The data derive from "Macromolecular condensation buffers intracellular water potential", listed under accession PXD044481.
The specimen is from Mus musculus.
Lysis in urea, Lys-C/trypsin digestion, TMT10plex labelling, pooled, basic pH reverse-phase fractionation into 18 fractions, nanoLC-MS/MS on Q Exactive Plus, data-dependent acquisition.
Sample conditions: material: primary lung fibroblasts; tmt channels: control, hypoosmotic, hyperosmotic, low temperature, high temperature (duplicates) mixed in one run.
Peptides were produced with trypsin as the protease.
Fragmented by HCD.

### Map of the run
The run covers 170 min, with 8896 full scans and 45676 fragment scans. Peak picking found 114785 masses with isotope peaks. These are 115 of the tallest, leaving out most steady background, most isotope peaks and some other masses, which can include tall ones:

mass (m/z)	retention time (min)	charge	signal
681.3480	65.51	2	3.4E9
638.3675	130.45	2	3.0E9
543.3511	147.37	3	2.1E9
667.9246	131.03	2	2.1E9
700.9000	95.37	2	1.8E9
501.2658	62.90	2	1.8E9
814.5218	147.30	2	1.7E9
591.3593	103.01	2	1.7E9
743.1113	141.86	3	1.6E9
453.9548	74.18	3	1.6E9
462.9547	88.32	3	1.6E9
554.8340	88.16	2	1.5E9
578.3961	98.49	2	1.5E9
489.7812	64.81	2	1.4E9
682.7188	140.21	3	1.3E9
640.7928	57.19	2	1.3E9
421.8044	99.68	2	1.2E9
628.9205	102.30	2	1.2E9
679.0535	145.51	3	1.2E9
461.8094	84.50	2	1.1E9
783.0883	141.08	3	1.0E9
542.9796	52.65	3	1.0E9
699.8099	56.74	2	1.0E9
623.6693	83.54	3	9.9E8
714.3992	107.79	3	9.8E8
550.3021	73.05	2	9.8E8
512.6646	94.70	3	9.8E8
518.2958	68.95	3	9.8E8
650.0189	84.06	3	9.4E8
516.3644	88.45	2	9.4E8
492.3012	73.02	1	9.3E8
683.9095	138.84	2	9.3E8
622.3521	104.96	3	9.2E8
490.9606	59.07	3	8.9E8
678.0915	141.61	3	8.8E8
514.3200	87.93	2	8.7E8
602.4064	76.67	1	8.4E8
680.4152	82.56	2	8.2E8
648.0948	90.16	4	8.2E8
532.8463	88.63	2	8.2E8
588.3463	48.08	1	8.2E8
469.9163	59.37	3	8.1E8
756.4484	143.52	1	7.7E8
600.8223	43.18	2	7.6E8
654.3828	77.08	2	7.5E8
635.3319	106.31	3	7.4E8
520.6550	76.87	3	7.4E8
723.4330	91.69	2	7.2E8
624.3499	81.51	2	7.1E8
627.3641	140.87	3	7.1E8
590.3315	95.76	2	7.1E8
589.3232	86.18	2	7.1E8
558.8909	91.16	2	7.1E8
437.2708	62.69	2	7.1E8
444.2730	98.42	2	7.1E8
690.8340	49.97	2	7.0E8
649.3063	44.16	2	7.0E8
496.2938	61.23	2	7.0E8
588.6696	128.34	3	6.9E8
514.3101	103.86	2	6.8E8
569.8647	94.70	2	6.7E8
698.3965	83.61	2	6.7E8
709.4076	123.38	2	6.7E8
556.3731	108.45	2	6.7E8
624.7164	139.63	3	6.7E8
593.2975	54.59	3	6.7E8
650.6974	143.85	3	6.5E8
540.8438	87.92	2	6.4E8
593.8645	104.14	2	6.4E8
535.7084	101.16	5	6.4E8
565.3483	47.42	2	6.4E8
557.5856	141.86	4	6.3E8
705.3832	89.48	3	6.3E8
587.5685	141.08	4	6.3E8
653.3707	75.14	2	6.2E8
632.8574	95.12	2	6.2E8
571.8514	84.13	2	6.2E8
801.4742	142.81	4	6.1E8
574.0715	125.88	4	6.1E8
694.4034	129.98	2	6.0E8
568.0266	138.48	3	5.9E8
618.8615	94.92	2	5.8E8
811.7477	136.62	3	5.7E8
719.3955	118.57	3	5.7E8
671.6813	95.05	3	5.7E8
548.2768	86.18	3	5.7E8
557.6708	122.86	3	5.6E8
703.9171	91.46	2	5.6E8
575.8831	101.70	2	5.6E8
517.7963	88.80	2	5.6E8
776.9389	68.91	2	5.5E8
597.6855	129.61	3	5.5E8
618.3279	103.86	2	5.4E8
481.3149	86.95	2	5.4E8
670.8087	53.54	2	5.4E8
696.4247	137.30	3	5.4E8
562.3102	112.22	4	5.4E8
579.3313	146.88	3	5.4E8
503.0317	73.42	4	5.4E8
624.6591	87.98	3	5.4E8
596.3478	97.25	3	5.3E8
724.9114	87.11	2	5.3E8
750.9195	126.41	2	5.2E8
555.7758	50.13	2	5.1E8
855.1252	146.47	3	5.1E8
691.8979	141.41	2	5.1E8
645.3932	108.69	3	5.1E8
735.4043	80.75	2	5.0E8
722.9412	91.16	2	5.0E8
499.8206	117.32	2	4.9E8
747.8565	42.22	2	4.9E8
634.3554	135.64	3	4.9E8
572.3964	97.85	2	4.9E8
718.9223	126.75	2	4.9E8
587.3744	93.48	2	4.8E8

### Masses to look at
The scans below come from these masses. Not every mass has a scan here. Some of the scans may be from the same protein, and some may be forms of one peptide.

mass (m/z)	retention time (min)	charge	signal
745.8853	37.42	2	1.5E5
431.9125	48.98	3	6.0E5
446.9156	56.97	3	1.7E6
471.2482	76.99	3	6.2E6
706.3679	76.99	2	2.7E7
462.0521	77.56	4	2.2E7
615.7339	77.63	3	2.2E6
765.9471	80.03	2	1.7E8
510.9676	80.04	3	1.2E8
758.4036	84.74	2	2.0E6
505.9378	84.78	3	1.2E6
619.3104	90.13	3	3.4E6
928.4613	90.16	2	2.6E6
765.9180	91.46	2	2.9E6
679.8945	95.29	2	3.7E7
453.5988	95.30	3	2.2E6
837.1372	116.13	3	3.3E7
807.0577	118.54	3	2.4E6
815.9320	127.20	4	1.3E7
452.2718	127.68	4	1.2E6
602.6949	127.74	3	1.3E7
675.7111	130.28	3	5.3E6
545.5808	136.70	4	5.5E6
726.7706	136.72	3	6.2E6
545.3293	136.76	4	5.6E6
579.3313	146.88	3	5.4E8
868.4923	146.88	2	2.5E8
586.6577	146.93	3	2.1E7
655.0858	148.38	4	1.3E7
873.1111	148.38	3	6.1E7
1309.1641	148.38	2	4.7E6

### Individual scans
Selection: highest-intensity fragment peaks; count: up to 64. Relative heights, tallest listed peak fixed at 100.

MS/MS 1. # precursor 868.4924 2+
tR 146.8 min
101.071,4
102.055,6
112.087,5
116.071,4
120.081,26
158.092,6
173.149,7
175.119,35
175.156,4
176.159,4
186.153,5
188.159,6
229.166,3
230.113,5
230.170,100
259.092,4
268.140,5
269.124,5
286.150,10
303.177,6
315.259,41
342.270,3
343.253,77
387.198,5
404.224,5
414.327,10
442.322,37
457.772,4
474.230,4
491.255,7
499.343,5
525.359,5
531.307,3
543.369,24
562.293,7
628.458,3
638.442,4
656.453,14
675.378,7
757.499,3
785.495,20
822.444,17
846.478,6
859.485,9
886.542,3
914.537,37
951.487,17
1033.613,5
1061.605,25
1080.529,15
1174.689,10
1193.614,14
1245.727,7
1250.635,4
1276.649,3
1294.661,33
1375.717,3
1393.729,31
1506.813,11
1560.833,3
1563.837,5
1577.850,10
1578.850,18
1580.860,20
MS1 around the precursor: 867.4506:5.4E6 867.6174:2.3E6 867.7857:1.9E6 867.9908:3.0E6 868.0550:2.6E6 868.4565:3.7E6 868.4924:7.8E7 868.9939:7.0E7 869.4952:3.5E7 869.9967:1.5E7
Sequence: (tmt)-LVTLEEFLASTQR (99%)
Marked peaks:
* 175.119 = y1
* 303.177 = y2
* 404.224 = y3
* 491.255 = y4
* 562.293 = y5
* 675.378 = y6
* 822.444 = y7
* 951.487 = y8
* 1080.529 = y9
* 1193.614 = y10
* 1294.661 = y11
* 1393.729 = y12
* 343.253 = b1
* 442.322 = b2
* 543.369 = b3
* 656.453 = b4
* 785.495 = b5
* 914.537 = b6
* 1061.605 = b7
* 1174.689 = b8
* 1245.727 = b9
* 158.092 = y1-NH3
* 286.150 = y2-NH3
* 387.198 = y3-NH3
* 474.230 = y4-NH3
* 1276.649 = y11-H2O
* 1375.717 = y12-H2O
* 525.359 = b3-H2O
* 638.442 = b4-H2O
* 315.259 = a1
* 414.327 = a2
* 628.458 = a4
* 757.499 = a5
* 886.542 = a6
* 1033.613 = a7
* 859.485 = prec-H2O 2+
* 230.113 = internal-TQ
* 259.092 = internal-EE
* 101.071 = immonium Q
* 102.055 = immonium E
* 112.087 = immonium R-NH3
* 120.081 = immonium F
* 230.170 = whole tag

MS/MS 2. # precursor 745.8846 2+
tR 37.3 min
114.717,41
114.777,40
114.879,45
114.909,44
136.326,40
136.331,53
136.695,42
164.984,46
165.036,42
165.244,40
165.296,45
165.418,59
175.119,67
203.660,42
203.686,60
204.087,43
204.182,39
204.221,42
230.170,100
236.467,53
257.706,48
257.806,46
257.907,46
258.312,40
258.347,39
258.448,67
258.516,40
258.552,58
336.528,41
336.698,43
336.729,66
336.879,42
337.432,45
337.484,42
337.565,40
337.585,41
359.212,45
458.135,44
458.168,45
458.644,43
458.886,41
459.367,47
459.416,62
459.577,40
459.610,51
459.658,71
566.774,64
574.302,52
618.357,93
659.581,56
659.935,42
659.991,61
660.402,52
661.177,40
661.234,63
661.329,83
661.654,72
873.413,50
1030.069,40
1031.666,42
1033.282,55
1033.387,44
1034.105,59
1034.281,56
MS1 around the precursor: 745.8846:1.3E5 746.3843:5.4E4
Sequence: (tmt)-ESQSPDTTIQR (50%); or something unlisted (50%)
Marked peaks:
* 175.119 = y1
* 618.357 = y5
* 359.212 = b1
* 574.302 = b3
* 661.329 = b4
* 873.413 = b6
* 230.170 = whole tag

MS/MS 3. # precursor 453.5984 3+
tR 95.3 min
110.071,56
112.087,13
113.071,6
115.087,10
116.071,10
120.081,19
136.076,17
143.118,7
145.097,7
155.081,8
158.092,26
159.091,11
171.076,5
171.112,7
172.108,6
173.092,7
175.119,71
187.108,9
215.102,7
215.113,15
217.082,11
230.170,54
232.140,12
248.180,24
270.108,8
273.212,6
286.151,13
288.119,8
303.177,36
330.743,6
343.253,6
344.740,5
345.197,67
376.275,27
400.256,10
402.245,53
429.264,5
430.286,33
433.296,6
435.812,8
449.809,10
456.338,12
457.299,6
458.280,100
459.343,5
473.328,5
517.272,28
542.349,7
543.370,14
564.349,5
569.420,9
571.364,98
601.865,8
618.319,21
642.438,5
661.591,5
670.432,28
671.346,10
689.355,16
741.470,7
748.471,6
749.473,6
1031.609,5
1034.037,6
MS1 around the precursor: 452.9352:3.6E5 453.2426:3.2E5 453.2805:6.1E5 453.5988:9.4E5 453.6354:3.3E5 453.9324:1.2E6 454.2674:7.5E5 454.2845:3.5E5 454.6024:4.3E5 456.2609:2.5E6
Sequence: (tmt)-DILVATDVAGR (99%)
Marked peaks:
* 175.119 = y1
* 232.140 = y2
* 303.177 = y3
* 402.245 = y4
* 517.272 = y5
* 618.319 = y6
* 689.355 = y7
* 345.197 = b1
* 458.280 = b2
* 571.364 = b3
* 670.432 = b4
* 741.470 = b5
* 158.092 = y1-NH3
* 215.113 = y2-NH3
* 286.151 = y3-NH3
* 671.346 = y7-H2O
* 430.286 = a2
* 543.370 = a3
* 642.438 = a4
* 143.118 = internal-VA-CO
* 145.097 = internal-AT-CO
* 155.081 = internal-AT-H2O
* 171.112 = internal-VA
* 173.092 = internal-AT
* 187.108 = internal-DV-CO
* 215.102 = internal-DV
* 217.082 = internal-TD
* 270.108 = internal-ATD-H2O
* 288.119 = internal-ATD
* 112.087 = immonium R-NH3
* 230.170 = whole tag

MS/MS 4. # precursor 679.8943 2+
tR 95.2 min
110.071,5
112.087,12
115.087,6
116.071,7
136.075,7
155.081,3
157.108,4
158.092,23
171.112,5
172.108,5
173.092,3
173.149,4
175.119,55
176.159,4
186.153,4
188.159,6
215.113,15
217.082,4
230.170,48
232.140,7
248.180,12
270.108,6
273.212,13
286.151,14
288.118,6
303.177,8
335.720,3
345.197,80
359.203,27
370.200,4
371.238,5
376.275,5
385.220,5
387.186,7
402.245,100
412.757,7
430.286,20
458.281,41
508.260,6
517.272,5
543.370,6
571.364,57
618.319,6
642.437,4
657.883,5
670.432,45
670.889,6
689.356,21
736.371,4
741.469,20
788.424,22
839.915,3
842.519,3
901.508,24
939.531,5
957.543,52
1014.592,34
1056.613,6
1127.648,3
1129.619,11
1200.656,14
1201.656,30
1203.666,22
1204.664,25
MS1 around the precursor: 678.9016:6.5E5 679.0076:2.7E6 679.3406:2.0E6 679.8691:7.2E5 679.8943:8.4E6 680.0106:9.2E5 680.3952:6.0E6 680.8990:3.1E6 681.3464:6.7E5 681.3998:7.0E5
The same neutral mass as scan 3, at another charge and at about the same time. Recurring here: that scan's b5, y1, y2, y3, y4, y5, y6 and y7.
Sequence: (tmt)-DILVATDVAGR (99%)
Marked peaks:
* 175.119 = y1
* 232.140 = y2
* 303.177 = y3
* 402.245 = y4
* 517.272 = y5
* 618.319 = y6
* 689.356 = y7
* 788.424 = y8
* 901.508 = y9
* 1014.592 = y10
* 345.197 = b1
* 458.281 = b2
* 571.364 = b3
* 670.432 = b4
* 741.469 = b5
* 842.519 = b6
* 957.543 = b7
* 1056.613 = b8
* 1127.648 = b9
* 157.108 = y1-H2O
* 158.092 = y1-NH3
* 215.113 = y2-NH3
* 286.151 = y3-NH3
* 385.220 = y4-NH3
* 939.531 = b7-H2O
* 430.286 = a2
* 543.370 = a3
* 642.437 = a4
* 670.889 = prec-H2O 2+
* 155.081 = internal-AT-H2O
* 171.112 = internal-VA
* 173.092 = internal-AT
* 217.082 = internal-TD
* 270.108 = internal-ATD-H2O
* 288.118 = internal-ATD
* 387.186 = internal-VATD
* 112.087 = immonium R-NH3
* 230.170 = whole tag

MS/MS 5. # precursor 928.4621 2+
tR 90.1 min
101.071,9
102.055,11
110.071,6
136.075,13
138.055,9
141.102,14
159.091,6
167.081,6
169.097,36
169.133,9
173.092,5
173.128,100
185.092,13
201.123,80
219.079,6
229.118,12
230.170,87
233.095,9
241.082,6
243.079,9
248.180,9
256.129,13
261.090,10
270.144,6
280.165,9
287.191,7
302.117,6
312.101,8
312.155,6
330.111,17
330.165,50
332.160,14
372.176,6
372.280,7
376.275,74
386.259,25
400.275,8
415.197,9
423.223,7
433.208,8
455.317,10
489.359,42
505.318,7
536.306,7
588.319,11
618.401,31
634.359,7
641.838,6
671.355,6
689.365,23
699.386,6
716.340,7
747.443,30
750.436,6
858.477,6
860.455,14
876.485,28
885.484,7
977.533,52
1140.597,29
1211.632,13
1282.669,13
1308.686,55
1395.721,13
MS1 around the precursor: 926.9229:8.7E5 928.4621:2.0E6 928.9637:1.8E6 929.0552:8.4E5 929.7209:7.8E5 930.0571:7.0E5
Sequence: TVEMSPAYTEEELK(tmt) (99%)
Marked peaks:
* 376.275 = y1
* 489.359 = y2
* 618.401 = y3
* 747.443 = y4
* 876.485 = y5
* 977.533 = y6
* 1140.597 = y7
* 1211.632 = y8
* 1308.686 = y9
* 1395.721 = y10
* 201.123 = b2
* 330.165 = b3
* 858.477 = y5-H2O
* 312.155 = b3-H2O
* 173.128 = a2
* 141.102 = internal-PA-CO
* 167.081 = internal-SP-H2O
* 169.097 = internal-PA
* 185.092 = internal-SP
* 219.079 = internal-MS
* 229.118 = internal-VE
* 233.095 = internal-EM-CO
* 243.079 = internal-EM-H2O
* 256.129 = internal-SPA
* 261.090 = internal-EM
* 332.160 = internal-PAY
* 372.176 = internal-EEL
* 433.208 = internal-PAYT
* 102.055 = immonium E
* 136.075 = immonium Y
* 230.170 = whole tag

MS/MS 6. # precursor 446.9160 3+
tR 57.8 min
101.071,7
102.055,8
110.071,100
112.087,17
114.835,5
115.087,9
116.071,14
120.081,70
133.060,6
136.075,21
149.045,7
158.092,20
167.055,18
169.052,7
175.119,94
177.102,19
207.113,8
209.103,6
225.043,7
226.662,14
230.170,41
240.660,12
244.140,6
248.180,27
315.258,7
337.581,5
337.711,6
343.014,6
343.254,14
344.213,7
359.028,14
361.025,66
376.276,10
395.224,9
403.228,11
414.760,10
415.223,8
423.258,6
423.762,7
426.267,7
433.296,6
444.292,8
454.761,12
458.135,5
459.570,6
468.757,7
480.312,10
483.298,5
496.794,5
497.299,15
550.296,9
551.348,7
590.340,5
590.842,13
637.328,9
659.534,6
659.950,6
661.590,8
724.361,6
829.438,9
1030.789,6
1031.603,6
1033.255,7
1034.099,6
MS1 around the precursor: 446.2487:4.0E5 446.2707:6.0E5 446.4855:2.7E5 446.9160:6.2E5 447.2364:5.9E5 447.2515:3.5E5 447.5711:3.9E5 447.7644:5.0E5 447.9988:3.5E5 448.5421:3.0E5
Sequence: (tmt)-RGATSSFLDR (75%); or something unlisted (25%)
Marked peaks:
* 175.119 = y1
* 403.228 = y3
* 550.296 = y4
* 637.328 = y5
* 724.361 = y6
* 395.224 = b6 2+
* 468.757 = b7 2+
* 158.092 = y1-NH3
* 426.267 = b2-NH3
* 497.299 = b3-NH3
* 112.087 = immonium R-NH3
* 120.081 = immonium F
* 230.170 = whole tag

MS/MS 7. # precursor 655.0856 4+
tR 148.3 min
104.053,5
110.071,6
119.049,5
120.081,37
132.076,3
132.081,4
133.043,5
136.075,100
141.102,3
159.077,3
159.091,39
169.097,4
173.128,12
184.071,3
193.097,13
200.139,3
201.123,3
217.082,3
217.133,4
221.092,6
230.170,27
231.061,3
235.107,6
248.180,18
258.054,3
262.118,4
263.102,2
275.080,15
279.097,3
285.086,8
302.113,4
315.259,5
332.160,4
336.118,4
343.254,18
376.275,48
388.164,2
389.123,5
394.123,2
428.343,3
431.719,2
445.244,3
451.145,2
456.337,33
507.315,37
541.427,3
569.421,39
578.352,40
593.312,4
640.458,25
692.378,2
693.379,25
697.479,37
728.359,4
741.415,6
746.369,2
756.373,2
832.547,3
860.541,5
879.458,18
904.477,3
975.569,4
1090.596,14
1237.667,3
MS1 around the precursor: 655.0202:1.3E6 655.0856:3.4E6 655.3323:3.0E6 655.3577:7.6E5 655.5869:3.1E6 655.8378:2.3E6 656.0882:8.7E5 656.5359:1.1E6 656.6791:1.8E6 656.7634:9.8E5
Sequence: (tmt)-LLLAGYDDFNC(cam)NIWDAMK(tmt) (99%)
Marked peaks:
* 376.275 = y1
* 507.315 = y2
* 578.352 = y3
* 693.379 = y4
* 879.458 = y5
* 343.254 = b1
* 456.337 = b2
* 569.421 = b3
* 640.458 = b4
* 697.479 = b5
* 860.541 = b6
* 975.569 = b7
* 1090.596 = b8
* 1237.667 = b9
* 431.719 = y5-NH3 2+
* 315.259 = a1
* 428.343 = a2
* 541.427 = a3
* 832.547 = a6
* 193.097 = internal-GY-CO
* 221.092 = internal-GY
* 231.061 = internal-DD
* 235.107 = internal-DF-CO
* 262.118 = internal-FN
* 263.102 = internal-DF
* 275.080 = internal-NC(cam)
* 279.097 = internal-YD
* 302.113 = internal-WD
* 336.118 = internal-GYD
* 388.164 = internal-C(cam)NI
* 389.123 = internal-NC(cam)N
* 394.123 = internal-YDD
* 451.145 = internal-GYDD
* 104.053 = immonium M
* 120.081 = immonium F
* 133.043 = immonium C(cam)
* 136.075 = immonium Y
* 159.091 = immonium W
* 230.170 = whole tag

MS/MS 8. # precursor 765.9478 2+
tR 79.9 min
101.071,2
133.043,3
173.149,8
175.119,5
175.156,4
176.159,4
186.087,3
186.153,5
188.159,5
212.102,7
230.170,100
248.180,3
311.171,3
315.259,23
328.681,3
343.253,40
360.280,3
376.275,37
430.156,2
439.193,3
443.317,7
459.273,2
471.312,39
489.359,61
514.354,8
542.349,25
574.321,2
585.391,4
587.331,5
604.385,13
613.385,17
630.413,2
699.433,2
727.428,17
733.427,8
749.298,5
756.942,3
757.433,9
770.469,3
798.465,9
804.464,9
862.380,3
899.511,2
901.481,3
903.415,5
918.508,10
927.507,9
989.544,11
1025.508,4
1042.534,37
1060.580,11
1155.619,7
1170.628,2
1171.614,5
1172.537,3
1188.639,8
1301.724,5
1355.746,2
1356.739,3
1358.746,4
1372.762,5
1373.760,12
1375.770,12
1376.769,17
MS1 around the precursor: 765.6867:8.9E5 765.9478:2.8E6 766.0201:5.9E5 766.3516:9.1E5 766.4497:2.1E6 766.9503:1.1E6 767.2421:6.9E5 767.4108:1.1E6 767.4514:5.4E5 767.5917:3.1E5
Sequence: (tmt)-LQAANAEDIK(tmt) (99%)
Marked peaks:
* 376.275 = y1
* 489.359 = y2
* 604.385 = y3
* 733.427 = y4
* 804.464 = y5
* 918.508 = y6
* 989.544 = y7
* 1060.580 = y8
* 1188.639 = y9
* 343.253 = b1
* 471.312 = b2
* 542.349 = b3
* 613.385 = b4
* 727.428 = b5
* 798.465 = b6
* 927.507 = b7
* 1042.534 = b8
* 1155.619 = b9
* 901.481 = y6-NH3
* 1170.628 = y9-H2O
* 1171.614 = y9-NH3
* 1025.508 = b8-NH3
* 315.259 = a1
* 443.317 = a2
* 514.354 = a3
* 585.391 = a4
* 699.433 = a5
* 770.469 = a6
* 899.511 = a7
* 756.942 = prec-H2O 2+
* 757.433 = prec-NH3 2+
* 186.087 = internal-AN
* 430.156 = internal-NAED
* 101.071 = immonium Q
* 230.170 = whole tag

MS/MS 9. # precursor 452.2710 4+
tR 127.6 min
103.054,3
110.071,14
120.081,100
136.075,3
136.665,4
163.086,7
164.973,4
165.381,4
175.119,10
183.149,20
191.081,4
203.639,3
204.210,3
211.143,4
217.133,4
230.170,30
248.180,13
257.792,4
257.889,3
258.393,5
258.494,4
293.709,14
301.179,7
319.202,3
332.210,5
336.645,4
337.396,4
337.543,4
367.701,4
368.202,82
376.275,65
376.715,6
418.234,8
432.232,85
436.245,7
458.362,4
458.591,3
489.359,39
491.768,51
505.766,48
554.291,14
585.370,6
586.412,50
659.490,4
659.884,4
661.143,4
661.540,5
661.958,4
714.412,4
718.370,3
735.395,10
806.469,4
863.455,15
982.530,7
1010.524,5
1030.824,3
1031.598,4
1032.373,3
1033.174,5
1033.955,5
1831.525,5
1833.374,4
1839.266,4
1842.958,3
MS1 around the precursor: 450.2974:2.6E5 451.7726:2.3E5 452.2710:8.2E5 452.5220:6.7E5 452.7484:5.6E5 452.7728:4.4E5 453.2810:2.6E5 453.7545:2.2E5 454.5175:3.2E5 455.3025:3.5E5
Sequence: (tmt)-RFSDQFPLPLK(tmt) (99%)
Marked peaks:
* 376.275 = y1
* 489.359 = y2
* 586.412 = y3
* 293.709 = y3 2+
* 735.395 = b4
* 368.202 = b4 2+
* 863.455 = b5
* 432.232 = b5 2+
* 1010.524 = b6
* 505.766 = b6 2+
* 554.291 = b7 2+
* 718.370 = b4-NH3
* 982.530 = a6
* 183.149 = internal-PL-CO
* 211.143 = internal-PL
* 120.081 = immonium F
* 230.170 = whole tag

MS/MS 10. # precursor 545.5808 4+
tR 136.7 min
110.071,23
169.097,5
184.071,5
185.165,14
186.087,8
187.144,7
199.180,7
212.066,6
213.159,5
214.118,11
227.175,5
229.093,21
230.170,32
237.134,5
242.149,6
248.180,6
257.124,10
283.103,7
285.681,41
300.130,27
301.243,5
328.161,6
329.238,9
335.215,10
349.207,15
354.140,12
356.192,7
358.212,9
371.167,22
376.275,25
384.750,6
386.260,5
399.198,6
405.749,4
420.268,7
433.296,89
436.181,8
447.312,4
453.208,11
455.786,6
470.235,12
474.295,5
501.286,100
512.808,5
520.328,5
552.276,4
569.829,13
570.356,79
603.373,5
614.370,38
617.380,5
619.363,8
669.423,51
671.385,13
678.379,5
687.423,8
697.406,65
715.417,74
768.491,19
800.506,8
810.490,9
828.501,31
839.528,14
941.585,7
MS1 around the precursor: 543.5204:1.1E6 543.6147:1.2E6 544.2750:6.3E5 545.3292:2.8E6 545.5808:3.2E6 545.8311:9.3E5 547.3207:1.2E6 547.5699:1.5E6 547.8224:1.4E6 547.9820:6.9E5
Sequence: (tmt)-VGDITILVNNAAVVHGK(tmt) at M+1 (99%)
Marked peaks:
* 376.275 = y1
* 433.296 = y2
* 570.356 = y3
* 285.681 = y3 2+
* 669.423 = y4
* 335.215 = y4 2+
* 768.491 = y5
* 384.750 = y5 2+
* 839.528 = y6
* 420.268 = y6 2+
* 455.786 = y7 2+
* 512.808 = y8 2+
* 569.829 = y9 2+
* 619.363 = y10 2+
* 329.238 = b1
* 386.260 = b2
* 501.286 = b3
* 614.370 = b4
* 715.417 = b5
* 828.501 = b6
* 941.585 = b7
* 697.406 = b5-H2O
* 810.490 = b6-H2O
* 301.243 = a1
* 687.423 = a5
* 800.506 = a6
* 185.165 = internal-LV-CO
* 186.087 = internal-NA
* 199.180 = internal-IL-CO
* 213.159 = internal-LV
* 214.118 = internal-VN
* 227.175 = internal-IL
* 229.093 = internal-NN
* 237.134 = internal-VH
* 242.149 = internal-AAV
* 257.124 = internal-NAA
* 300.130 = internal-NNA
* 328.161 = internal-VNN
* 356.192 = internal-NAAV
* 371.167 = internal-NNAA
* 399.198 = internal-VNNA
* 110.071 = immonium H
* 230.170 = whole tag

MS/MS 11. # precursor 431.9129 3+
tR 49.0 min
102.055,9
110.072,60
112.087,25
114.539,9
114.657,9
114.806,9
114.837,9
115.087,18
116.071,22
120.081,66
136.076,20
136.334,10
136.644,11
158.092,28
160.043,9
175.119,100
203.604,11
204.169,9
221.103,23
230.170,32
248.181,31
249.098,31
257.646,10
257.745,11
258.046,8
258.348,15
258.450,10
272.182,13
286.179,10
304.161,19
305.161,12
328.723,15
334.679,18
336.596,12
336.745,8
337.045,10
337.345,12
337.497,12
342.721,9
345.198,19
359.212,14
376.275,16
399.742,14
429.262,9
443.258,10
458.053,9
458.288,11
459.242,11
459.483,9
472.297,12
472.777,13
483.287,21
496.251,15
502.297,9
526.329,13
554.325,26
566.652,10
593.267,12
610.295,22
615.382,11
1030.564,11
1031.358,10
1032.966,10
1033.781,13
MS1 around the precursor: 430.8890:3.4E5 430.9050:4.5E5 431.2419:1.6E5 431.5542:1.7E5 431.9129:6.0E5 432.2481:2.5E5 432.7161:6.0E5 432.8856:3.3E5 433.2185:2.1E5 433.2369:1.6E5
Sequence: (tmt)-RGGALNSSFR (99%)
Marked peaks:
* 175.119 = y1
* 496.251 = y4
* 610.295 = y5
* 286.179 = b4 2+
* 342.721 = b5 2+
* 399.742 = b6 2+
* 443.258 = b7 2+
* 158.092 = y1-NH3
* 305.161 = y2-NH3
* 593.267 = y5-NH3
* 483.287 = b3-NH3
* 554.325 = b4-NH3
* 112.087 = immonium R-NH3
* 120.081 = immonium F
* 230.170 = whole tag

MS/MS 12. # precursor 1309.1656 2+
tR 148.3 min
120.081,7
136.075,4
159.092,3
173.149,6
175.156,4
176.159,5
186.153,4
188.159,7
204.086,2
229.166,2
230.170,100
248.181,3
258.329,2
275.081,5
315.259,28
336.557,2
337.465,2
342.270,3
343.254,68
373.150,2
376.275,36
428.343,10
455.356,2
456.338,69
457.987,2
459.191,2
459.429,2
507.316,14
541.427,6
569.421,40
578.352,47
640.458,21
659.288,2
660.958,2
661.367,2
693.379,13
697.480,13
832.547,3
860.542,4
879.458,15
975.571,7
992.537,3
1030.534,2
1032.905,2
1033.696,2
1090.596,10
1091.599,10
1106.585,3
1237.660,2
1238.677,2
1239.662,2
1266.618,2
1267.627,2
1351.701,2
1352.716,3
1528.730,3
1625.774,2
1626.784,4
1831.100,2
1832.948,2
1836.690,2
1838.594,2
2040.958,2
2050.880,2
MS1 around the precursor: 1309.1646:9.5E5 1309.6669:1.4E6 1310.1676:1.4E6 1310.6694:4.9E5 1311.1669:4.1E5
Same neutral mass as scan 7, at another charge and at about the same time. Recurring here: scan 7's b7, b8, b9, y1, y2, y3, y4 and y5.
Sequence: (tmt)-LLLAGYDDFNC(cam)NIWDAMK(tmt) (99%)
Marked peaks:
* 376.275 = y1
* 507.316 = y2
* 578.352 = y3
* 693.379 = y4
* 879.458 = y5
* 992.537 = y6
* 1106.585 = y7
* 1266.618 = y8
* 343.254 = b1
* 456.338 = b2
* 569.421 = b3
* 640.458 = b4
* 697.480 = b5
* 860.542 = b6
* 975.571 = b7
* 1090.596 = b8
* 1237.660 = b9
* 1351.701 = b10
* 1625.774 = b12
* 315.259 = a1
* 428.343 = a2
* 541.427 = a3
* 832.547 = a6
* 275.081 = internal-NC(cam)
* 373.150 = internal-WDA
* 120.081 = immonium F
* 136.075 = immonium Y
* 159.092 = immonium W
* 230.170 = whole tag
* 1091.599 = b8 13C
* 1267.627 = y8 13C
* 1352.716 = b10 13C
* 1626.784 = b12 13C

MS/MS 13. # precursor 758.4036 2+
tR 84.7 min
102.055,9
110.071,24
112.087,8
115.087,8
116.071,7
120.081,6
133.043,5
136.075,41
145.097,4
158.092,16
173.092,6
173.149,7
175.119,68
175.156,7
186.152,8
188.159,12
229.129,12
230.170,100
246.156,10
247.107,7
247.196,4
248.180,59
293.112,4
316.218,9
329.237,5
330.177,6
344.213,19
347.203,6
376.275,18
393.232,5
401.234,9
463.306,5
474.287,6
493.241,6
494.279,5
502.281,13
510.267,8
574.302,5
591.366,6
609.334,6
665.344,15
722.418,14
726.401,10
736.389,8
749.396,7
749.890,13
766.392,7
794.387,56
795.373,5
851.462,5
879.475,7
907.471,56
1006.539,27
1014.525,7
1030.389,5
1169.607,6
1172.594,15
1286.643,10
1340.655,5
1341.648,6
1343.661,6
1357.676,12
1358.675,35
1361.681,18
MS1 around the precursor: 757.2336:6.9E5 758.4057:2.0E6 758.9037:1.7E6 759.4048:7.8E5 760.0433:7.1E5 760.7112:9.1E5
Sequence: (tmt)-NGTYELVYTAR (99%)
Marked peaks:
* 175.119 = y1
* 246.156 = y2
* 347.203 = y3
* 510.267 = y4
* 609.334 = y5
* 722.418 = y6
* 851.462 = y7
* 1014.525 = y8
* 1172.594 = y10
* 344.213 = b1
* 401.234 = b2
* 502.281 = b3
* 665.344 = b4
* 794.387 = b5
* 907.471 = b6
* 1006.539 = b7
* 1169.607 = b8
* 158.092 = y1-NH3
* 229.129 = y2-NH3
* 330.177 = y3-NH3
* 493.241 = y4-NH3
* 316.218 = a1
* 474.287 = a3
* 766.392 = a5
* 879.475 = a6
* 749.396 = prec-H2O 2+
* 749.890 = prec-NH3 2+
* 145.097 = internal-TA-CO
* 173.092 = internal-TA
* 293.112 = internal-YE
* 102.055 = immonium E
* 112.087 = immonium R-NH3
* 136.075 = immonium Y
* 230.170 = whole tag

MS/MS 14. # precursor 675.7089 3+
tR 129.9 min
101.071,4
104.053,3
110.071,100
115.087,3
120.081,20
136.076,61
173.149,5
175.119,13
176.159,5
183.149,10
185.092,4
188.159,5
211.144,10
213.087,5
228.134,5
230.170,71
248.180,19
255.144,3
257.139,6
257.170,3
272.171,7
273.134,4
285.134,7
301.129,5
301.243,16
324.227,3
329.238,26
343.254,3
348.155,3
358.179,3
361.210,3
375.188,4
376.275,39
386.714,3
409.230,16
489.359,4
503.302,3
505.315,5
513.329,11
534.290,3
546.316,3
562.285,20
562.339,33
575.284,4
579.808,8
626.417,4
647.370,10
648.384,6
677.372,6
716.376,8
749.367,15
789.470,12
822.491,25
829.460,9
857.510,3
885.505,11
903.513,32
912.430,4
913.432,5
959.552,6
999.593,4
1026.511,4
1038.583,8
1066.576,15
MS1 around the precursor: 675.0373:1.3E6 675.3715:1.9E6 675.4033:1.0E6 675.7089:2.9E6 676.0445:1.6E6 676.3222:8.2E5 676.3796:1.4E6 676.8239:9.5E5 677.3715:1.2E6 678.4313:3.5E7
Sequence: (tmt)-VPSYLNYHFLGEK(tmt) (99%)
Marked peaks:
* 376.275 = y1
* 505.315 = y2
* 562.339 = y3
* 822.491 = y5
* 959.552 = y6
* 329.238 = b1
* 789.470 = b5
* 903.513 = b6
* 1066.576 = b7
* 885.505 = b6-H2O
* 301.243 = a1
* 1038.583 = a7
* 185.092 = internal-PS
* 228.134 = internal-LN
* 257.139 = internal-HF-CO
* 273.134 = internal-YH-CO
* 285.134 = internal-HF
* 301.129 = internal-YH
* 348.155 = internal-PSY
* 575.284 = internal-PSYLN
* 110.071 = immonium H
* 120.081 = immonium F
* 136.076 = immonium Y
* 230.170 = whole tag

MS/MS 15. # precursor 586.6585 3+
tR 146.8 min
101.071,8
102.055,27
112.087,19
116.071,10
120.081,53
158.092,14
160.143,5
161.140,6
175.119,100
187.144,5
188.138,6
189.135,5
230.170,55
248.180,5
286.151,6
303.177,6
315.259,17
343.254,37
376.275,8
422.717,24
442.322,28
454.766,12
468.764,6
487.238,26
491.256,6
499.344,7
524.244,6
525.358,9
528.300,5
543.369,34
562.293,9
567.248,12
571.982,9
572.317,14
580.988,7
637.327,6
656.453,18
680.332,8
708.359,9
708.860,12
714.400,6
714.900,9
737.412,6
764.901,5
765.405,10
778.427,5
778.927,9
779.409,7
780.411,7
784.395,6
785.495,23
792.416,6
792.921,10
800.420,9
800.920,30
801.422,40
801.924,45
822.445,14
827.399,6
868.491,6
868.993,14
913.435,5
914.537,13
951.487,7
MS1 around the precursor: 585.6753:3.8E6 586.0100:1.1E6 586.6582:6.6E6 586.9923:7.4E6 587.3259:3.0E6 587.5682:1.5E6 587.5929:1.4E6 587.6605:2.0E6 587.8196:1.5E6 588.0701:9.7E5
Compared with scan 1, the neutral mass is about 21.98 Da heavier. Shared peaks include that scan's b3, b4, b5, y1, y2, y4, y5 and y7.
Sequence: (tmt)-LVTLEEFLASTQR plus a sodium ion in place of a proton (+21.982 Da), site not determined (90%)
Marked peaks:
* 175.119 = y1
* 303.177 = y2
* 491.256 = y4
* 562.293 = y5
* 822.445 = y7
* 487.238 = y8 2+
* 708.359 = y12 2+
* 343.254 = b1
* 442.322 = b2
* 543.369 = b3
* 656.453 = b4
* 785.495 = b5
* 158.092 = y1-NH3
* 286.151 = y2-NH3
* 525.358 = b3-H2O
* 315.259 = a1
* 101.071 = immonium Q
* 102.055 = immonium E
* 112.087 = immonium R-NH3
* 120.081 = immonium F
* 230.170 = whole tag
* 708.860 = y12 2+ 13C

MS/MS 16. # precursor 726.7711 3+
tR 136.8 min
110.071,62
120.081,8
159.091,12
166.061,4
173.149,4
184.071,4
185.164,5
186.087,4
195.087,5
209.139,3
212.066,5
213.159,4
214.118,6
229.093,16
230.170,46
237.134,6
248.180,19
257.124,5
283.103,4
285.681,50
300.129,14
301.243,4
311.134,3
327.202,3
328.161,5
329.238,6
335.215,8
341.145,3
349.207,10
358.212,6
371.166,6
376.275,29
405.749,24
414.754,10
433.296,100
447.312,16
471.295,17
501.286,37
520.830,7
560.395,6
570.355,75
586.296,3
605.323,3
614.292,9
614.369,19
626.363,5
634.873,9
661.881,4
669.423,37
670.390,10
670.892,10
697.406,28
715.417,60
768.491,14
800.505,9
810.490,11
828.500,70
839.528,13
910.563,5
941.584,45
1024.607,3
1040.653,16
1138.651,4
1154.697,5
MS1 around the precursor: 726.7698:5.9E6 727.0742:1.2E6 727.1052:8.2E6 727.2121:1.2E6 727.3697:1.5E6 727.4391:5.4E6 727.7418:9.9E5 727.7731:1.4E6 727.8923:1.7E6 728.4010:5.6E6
Sequence: (tmt)-VGDITILVNNAAVVHGK(tmt) (99%)
Marked peaks:
* 376.275 = y1
* 433.296 = y2
* 570.355 = y3
* 285.681 = y3 2+
* 669.423 = y4
* 335.215 = y4 2+
* 768.491 = y5
* 839.528 = y6
* 910.563 = y7
* 1024.607 = y8
* 1138.651 = y9
* 329.238 = b1
* 501.286 = b3
* 614.369 = b4
* 715.417 = b5
* 828.500 = b6
* 941.584 = b7
* 1040.653 = b8
* 1154.697 = b9
* 697.406 = b5-H2O
* 810.490 = b6-H2O
* 301.243 = a1
* 800.505 = a6
* 185.164 = internal-LV-CO
* 186.087 = internal-NA
* 195.087 = internal-HG
* 209.139 = internal-VH-CO
* 213.159 = internal-LV
* 214.118 = internal-VN
* 229.093 = internal-NN
* 237.134 = internal-VH
* 257.124 = internal-NAA
* 300.129 = internal-NNA
* 327.202 = internal-LVN
* 328.161 = internal-VNN
* 371.166 = internal-NNAA
* 110.071 = immonium H
* 230.170 = whole tag

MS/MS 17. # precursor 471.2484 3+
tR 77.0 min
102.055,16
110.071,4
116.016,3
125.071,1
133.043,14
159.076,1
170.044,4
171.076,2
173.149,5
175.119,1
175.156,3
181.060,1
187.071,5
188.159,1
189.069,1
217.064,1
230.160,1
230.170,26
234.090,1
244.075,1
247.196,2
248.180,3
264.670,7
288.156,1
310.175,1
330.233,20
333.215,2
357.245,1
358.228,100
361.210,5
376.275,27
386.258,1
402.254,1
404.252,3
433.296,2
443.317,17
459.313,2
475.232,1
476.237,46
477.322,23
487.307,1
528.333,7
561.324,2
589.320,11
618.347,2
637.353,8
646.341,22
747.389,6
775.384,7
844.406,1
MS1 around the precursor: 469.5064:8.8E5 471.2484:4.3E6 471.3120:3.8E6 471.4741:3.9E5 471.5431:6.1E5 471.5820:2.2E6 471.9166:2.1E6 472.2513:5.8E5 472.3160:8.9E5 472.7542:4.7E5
Sequence: (tmt)-MDLGEC(cam)TK(tmt) (99%)
Marked peaks:
* 376.275 = y1
* 477.322 = y2
* 637.353 = y3
* 361.210 = b1
* 476.237 = b2
* 589.320 = b3
* 646.341 = b4
* 775.384 = b5
* 459.313 = y2-H2O
* 230.160 = y2-H2O 2+
* 310.175 = y3-H2O 2+
* 333.215 = a1
* 561.324 = a3
* 618.347 = a4
* 747.389 = a5
* 102.055 = immonium E
* 133.043 = immonium C(cam)
* 230.170 = whole tag

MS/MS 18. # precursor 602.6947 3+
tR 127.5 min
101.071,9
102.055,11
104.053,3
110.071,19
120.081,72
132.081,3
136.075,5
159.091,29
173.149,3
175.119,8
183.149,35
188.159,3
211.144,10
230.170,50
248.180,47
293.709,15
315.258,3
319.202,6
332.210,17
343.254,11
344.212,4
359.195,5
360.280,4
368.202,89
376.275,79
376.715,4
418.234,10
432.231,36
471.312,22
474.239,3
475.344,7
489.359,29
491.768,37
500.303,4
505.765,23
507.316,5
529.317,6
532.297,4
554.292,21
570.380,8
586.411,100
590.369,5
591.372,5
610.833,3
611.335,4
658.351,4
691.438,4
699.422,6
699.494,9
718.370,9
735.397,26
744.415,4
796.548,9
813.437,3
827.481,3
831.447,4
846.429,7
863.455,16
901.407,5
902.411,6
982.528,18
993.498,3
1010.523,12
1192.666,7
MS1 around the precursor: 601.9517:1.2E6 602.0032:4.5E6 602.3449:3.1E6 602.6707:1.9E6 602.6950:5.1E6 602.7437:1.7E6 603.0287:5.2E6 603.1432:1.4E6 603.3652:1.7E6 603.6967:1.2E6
Same neutral mass as scan 9, in a different charge state and at about the same time. Shared peaks include scan 9's b5 2+, b6, b6 2+, b7 2+, y1, y2, y3 and y3 2+.
Sequence: (tmt)-RFSDQFPLPLK(tmt) (99%)
Marked peaks:
* 376.275 = y1
* 489.359 = y2
* 586.411 = y3
* 293.709 = y3 2+
* 699.494 = y4
* 796.548 = y5
* 735.397 = b4
* 368.202 = b4 2+
* 863.455 = b5
* 432.231 = b5 2+
* 1010.523 = b6
* 505.765 = b6 2+
* 554.292 = b7 2+
* 610.833 = b8 2+
* 718.370 = b4-NH3
* 359.195 = b4-H2O 2+
* 846.429 = b5-NH3
* 993.498 = b6-NH3
* 982.528 = a6
* 183.149 = internal-PL-CO
* 211.144 = internal-PL
* 101.071 = immonium Q
* 120.081 = immonium F
* 230.170 = whole tag
* 611.335 = b8 2+ 13C

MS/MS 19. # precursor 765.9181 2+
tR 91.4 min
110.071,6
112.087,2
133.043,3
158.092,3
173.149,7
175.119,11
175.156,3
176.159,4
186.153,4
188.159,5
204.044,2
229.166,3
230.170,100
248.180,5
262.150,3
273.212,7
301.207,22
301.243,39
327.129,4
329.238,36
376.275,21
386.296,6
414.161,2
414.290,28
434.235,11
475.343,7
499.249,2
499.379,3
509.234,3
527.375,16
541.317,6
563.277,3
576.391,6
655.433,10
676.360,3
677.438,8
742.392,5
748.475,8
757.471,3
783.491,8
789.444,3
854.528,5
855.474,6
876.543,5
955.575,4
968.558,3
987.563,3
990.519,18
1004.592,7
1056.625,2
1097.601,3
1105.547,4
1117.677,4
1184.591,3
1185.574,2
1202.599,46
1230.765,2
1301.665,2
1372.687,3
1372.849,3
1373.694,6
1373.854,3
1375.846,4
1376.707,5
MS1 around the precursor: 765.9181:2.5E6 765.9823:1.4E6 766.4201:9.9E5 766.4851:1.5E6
Sequence: (tmt)-VPDNSLLEATSR (99%)
Marked peaks:
* 175.119 = y1
* 262.150 = y2
* 434.235 = y4
* 563.277 = y5
* 676.360 = y6
* 789.444 = y7
* 990.519 = y9
* 1105.547 = y10
* 1202.599 = y11
* 329.238 = b1
* 541.317 = b3
* 742.392 = b5
* 855.474 = b6
* 968.558 = b7
* 1097.601 = b8
* 158.092 = y1-NH3
* 1184.591 = y11-H2O
* 1185.574 = y11-NH3
* 301.243 = a1
* 327.129 = internal-PDN
* 414.161 = internal-PDNS
* 112.087 = immonium R-NH3
* 230.170 = whole tag

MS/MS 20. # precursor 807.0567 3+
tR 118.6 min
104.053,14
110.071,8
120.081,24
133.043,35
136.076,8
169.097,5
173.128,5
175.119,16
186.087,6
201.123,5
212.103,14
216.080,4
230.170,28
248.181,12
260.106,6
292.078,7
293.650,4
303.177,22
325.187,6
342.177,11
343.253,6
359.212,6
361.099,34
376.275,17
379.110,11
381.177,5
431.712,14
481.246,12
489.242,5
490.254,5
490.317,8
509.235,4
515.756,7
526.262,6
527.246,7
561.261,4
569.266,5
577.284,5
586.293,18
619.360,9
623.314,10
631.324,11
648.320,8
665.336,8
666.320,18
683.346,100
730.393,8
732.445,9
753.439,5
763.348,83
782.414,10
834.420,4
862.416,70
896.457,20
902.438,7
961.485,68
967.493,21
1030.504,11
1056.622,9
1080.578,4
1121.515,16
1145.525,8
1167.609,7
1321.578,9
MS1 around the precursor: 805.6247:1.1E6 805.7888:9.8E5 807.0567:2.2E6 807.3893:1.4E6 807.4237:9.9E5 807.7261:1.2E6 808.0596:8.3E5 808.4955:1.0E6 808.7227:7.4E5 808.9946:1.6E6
Sequence: (tmt)-EMSADVVC(cam)MSLANVPPGEQR (99%)
Marked peaks:
* 175.119 = y1
* 303.177 = y2
* 489.242 = y4
* 586.293 = y5
* 293.650 = y5 2+
* 683.346 = y6
* 342.177 = y6 2+
* 782.414 = y7
* 896.457 = y8
* 967.493 = y9
* 1080.578 = y10
* 1167.609 = y11
* 359.212 = b1
* 490.254 = b2
* 577.284 = b3
* 648.320 = b4
* 763.348 = b5
* 862.416 = b6
* 961.485 = b7
* 1121.515 = b8
* 569.266 = y5-NH3
* 665.336 = y6-H2O
* 666.320 = y6-NH3
* 1321.578 = b10-H2O
* 834.420 = a6
* 173.128 = internal-SL-CO
* 186.087 = internal-AN
* 201.123 = internal-SL
* 260.106 = internal-VC(cam)
* 292.078 = internal-C(cam)M
* 361.099 = internal-C(cam)MS-H2O
* 379.110 = internal-C(cam)MS
* 381.177 = internal-PPGE
* 509.235 = internal-PPGEQ
* 104.053 = immonium M
* 133.043 = immonium C(cam)
* 230.170 = whole tag

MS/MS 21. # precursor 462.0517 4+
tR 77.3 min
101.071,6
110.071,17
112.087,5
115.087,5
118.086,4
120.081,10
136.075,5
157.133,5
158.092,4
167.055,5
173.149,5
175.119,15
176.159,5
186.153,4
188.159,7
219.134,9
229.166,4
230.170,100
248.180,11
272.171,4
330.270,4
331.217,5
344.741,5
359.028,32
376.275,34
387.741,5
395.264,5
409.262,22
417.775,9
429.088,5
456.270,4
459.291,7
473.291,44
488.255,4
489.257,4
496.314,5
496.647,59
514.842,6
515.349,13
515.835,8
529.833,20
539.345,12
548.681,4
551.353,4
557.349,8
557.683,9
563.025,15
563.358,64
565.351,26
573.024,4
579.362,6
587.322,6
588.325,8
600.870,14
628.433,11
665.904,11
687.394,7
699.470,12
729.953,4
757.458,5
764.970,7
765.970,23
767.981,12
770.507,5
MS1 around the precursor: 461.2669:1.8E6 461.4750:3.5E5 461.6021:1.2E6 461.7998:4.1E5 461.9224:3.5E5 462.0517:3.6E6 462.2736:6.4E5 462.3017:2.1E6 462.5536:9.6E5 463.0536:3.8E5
Sequence: (tmt)-TK(tmt)EQLAALRK(tmt) (99%)
Marked peaks:
* 376.275 = y1
* 514.842 = y7 2+
* 579.362 = y8 2+
* 331.217 = b1
* 344.741 = b2 2+
* 409.262 = b3 2+
* 473.291 = b4 2+
* 529.833 = b5 2+
* 565.351 = b6 2+
* 600.870 = b7 2+
* 515.349 = y2-NH3
* 628.433 = y3-NH3
* 699.470 = y4-NH3
* 770.507 = y5-NH3
* 101.071 = immonium Q
* 112.087 = immonium R-NH3
* 230.170 = whole tag

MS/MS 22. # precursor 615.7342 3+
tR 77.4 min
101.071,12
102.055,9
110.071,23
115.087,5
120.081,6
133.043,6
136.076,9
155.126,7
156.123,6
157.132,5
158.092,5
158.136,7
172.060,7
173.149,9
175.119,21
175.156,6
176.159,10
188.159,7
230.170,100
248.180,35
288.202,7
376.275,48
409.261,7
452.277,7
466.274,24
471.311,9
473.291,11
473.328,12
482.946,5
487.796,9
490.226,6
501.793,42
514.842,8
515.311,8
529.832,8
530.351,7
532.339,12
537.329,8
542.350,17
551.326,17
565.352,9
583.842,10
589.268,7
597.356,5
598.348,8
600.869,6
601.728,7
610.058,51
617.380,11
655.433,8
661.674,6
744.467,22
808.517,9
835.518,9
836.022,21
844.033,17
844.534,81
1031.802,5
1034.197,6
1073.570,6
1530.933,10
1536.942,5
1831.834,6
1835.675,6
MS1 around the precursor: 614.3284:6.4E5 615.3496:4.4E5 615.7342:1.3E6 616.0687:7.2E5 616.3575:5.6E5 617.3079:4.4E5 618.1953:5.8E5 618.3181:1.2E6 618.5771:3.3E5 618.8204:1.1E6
The same neutral mass as scan 21, in a different charge state and at about the same time. Shared peaks include that scan's b3 2+, b4 2+, b5 2+, b6 2+, b7 2+, y1 and y7 2+.
Sequence: (tmt)-TK(tmt)EQLAALRK(tmt) (99%)
Marked peaks:
* 376.275 = y1
* 514.842 = y7 2+
* 409.261 = b3 2+
* 473.291 = b4 2+
* 529.832 = b5 2+
* 565.352 = b6 2+
* 600.869 = b7 2+
* 610.058 = prec-NH3 3+
* 101.071 = immonium Q
* 102.055 = immonium E
* 230.170 = whole tag

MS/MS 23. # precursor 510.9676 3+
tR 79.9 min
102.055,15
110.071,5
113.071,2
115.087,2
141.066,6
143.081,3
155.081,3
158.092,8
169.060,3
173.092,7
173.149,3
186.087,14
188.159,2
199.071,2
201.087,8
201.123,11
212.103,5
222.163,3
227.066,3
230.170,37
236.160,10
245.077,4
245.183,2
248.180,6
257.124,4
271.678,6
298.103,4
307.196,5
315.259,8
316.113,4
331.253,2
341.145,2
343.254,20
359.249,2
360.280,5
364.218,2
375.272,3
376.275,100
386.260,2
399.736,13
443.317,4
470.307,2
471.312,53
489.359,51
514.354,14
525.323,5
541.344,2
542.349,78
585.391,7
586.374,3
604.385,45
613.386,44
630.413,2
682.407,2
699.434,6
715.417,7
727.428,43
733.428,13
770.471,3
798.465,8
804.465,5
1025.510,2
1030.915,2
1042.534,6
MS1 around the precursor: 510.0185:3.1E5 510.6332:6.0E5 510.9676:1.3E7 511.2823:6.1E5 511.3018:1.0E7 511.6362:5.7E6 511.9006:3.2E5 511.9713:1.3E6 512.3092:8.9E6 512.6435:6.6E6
The same neutral mass as scan 8, in a different charge state and at about the same time. The peaks in common include that scan's b5, b6, b8, y1, y2, y3, y4 and y5.
Sequence: (tmt)-LQAANAEDIK(tmt) (99%)
Marked peaks:
* 376.275 = y1
* 489.359 = y2
* 245.183 = y2 2+
* 604.385 = y3
* 733.428 = y4
* 804.465 = y5
* 343.254 = b1
* 471.312 = b2
* 542.349 = b3
* 613.386 = b4
* 727.428 = b5
* 798.465 = b6
* 1042.534 = b8
* 359.249 = y1-NH3
* 586.374 = y3-H2O
* 715.417 = y4-H2O
* 525.323 = b3-NH3
* 1025.510 = b8-NH3
* 315.259 = a1
* 443.317 = a2
* 514.354 = a3
* 585.391 = a4
* 699.434 = a5
* 770.471 = a6
* 115.087 = internal-AA-CO
* 143.081 = internal-AA
* 158.092 = internal-AN-CO
* 173.092 = internal-AE-CO
* 186.087 = internal-AN
* 201.087 = internal-AE
* 227.066 = internal-ED-H2O
* 245.077 = internal-ED
* 257.124 = internal-AAN
* 298.103 = internal-AED-H2O
* 316.113 = internal-AED
* 102.055 = immonium E
* 230.170 = whole tag

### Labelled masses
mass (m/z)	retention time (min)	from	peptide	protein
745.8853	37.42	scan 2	(tmt)-ESQSPDTTIQR (uncertain)	Tnpo1, if the peptide is right
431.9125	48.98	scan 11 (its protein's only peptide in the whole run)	(tmt)-RGGALNSSFR	Fhdc1 (rests on one peptide)
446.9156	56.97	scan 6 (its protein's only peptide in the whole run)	(tmt)-RGATSSFLDR (uncertain)	Hmces, if the peptide is right (rests on one peptide)
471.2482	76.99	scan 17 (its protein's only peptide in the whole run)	(tmt)-MDLGEC(cam)TK(tmt)	Luc7l (rests on one peptide)
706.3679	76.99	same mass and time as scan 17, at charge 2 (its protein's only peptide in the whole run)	(tmt)-MDLGEC(cam)TK(tmt)	Luc7l (rests on one peptide)
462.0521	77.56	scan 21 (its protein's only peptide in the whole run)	(tmt)-TK(tmt)EQLAALRK(tmt)	Atp5if1 (rests on one peptide)
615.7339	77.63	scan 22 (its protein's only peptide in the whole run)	(tmt)-TK(tmt)EQLAALRK(tmt)	Atp5if1 (rests on one peptide)
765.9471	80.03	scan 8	(tmt)-LQAANAEDIK(tmt)	Nucb1
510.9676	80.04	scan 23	(tmt)-LQAANAEDIK(tmt)	Nucb1
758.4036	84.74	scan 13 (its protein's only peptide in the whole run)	(tmt)-NGTYELVYTAR	Trim3 (rests on one peptide)
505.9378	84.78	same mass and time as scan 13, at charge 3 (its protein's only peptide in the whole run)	(tmt)-NGTYELVYTAR	Trim3 (rests on one peptide)
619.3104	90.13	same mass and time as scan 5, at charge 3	TVEMSPAYTEEELK(tmt)	Nucb1
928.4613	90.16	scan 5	TVEMSPAYTEEELK(tmt)	Nucb1
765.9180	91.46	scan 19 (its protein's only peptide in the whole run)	(tmt)-VPDNSLLEATSR	Tnfaip1 (rests on one peptide)
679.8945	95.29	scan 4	(tmt)-DILVATDVAGR	Ddx23
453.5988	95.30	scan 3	(tmt)-DILVATDVAGR	Ddx23
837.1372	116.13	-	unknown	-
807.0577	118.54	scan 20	(tmt)-EMSADVVC(cam)MSLANVPPGEQR	Sf3b3
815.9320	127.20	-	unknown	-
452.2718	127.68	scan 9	(tmt)-RFSDQFPLPLK(tmt)	Tnpo1
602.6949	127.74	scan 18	(tmt)-RFSDQFPLPLK(tmt)	Tnpo1
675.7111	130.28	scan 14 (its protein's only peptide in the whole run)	(tmt)-VPSYLNYHFLGEK(tmt)	Fzd1 (rests on one peptide)
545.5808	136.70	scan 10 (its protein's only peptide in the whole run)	(tmt)-VGDITILVNNAAVVHGK(tmt) at M+1	Dhrs3 (rests on one peptide)
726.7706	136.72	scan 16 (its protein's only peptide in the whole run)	(tmt)-VGDITILVNNAAVVHGK(tmt)	Dhrs3 (rests on one peptide)
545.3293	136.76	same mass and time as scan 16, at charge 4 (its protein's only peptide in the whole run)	(tmt)-VGDITILVNNAAVVHGK(tmt)	Dhrs3 (rests on one peptide)
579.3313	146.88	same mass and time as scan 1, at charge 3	(tmt)-LVTLEEFLASTQR	Nucb1
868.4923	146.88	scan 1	(tmt)-LVTLEEFLASTQR	Nucb1
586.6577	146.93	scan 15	(tmt)-LVTLEEFLASTQR, carrying a sodium ion in place of a proton (+21.982 Da) at an undetermined site	Nucb1
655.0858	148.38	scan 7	(tmt)-LLLAGYDDFNC(cam)NIWDAMK(tmt)	Gnb2
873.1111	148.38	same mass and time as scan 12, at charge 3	(tmt)-LLLAGYDDFNC(cam)NIWDAMK(tmt)	Gnb2
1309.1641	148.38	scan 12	(tmt)-LLLAGYDDFNC(cam)NIWDAMK(tmt)	Gnb2

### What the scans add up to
- Scans 1, 5, 8, 15 and 23: 3 peptides of Nucleobindin-1 (Nucb1, Q02819). These scans cover residues 71-80, 310-322 and 334-347 of its 459 residues.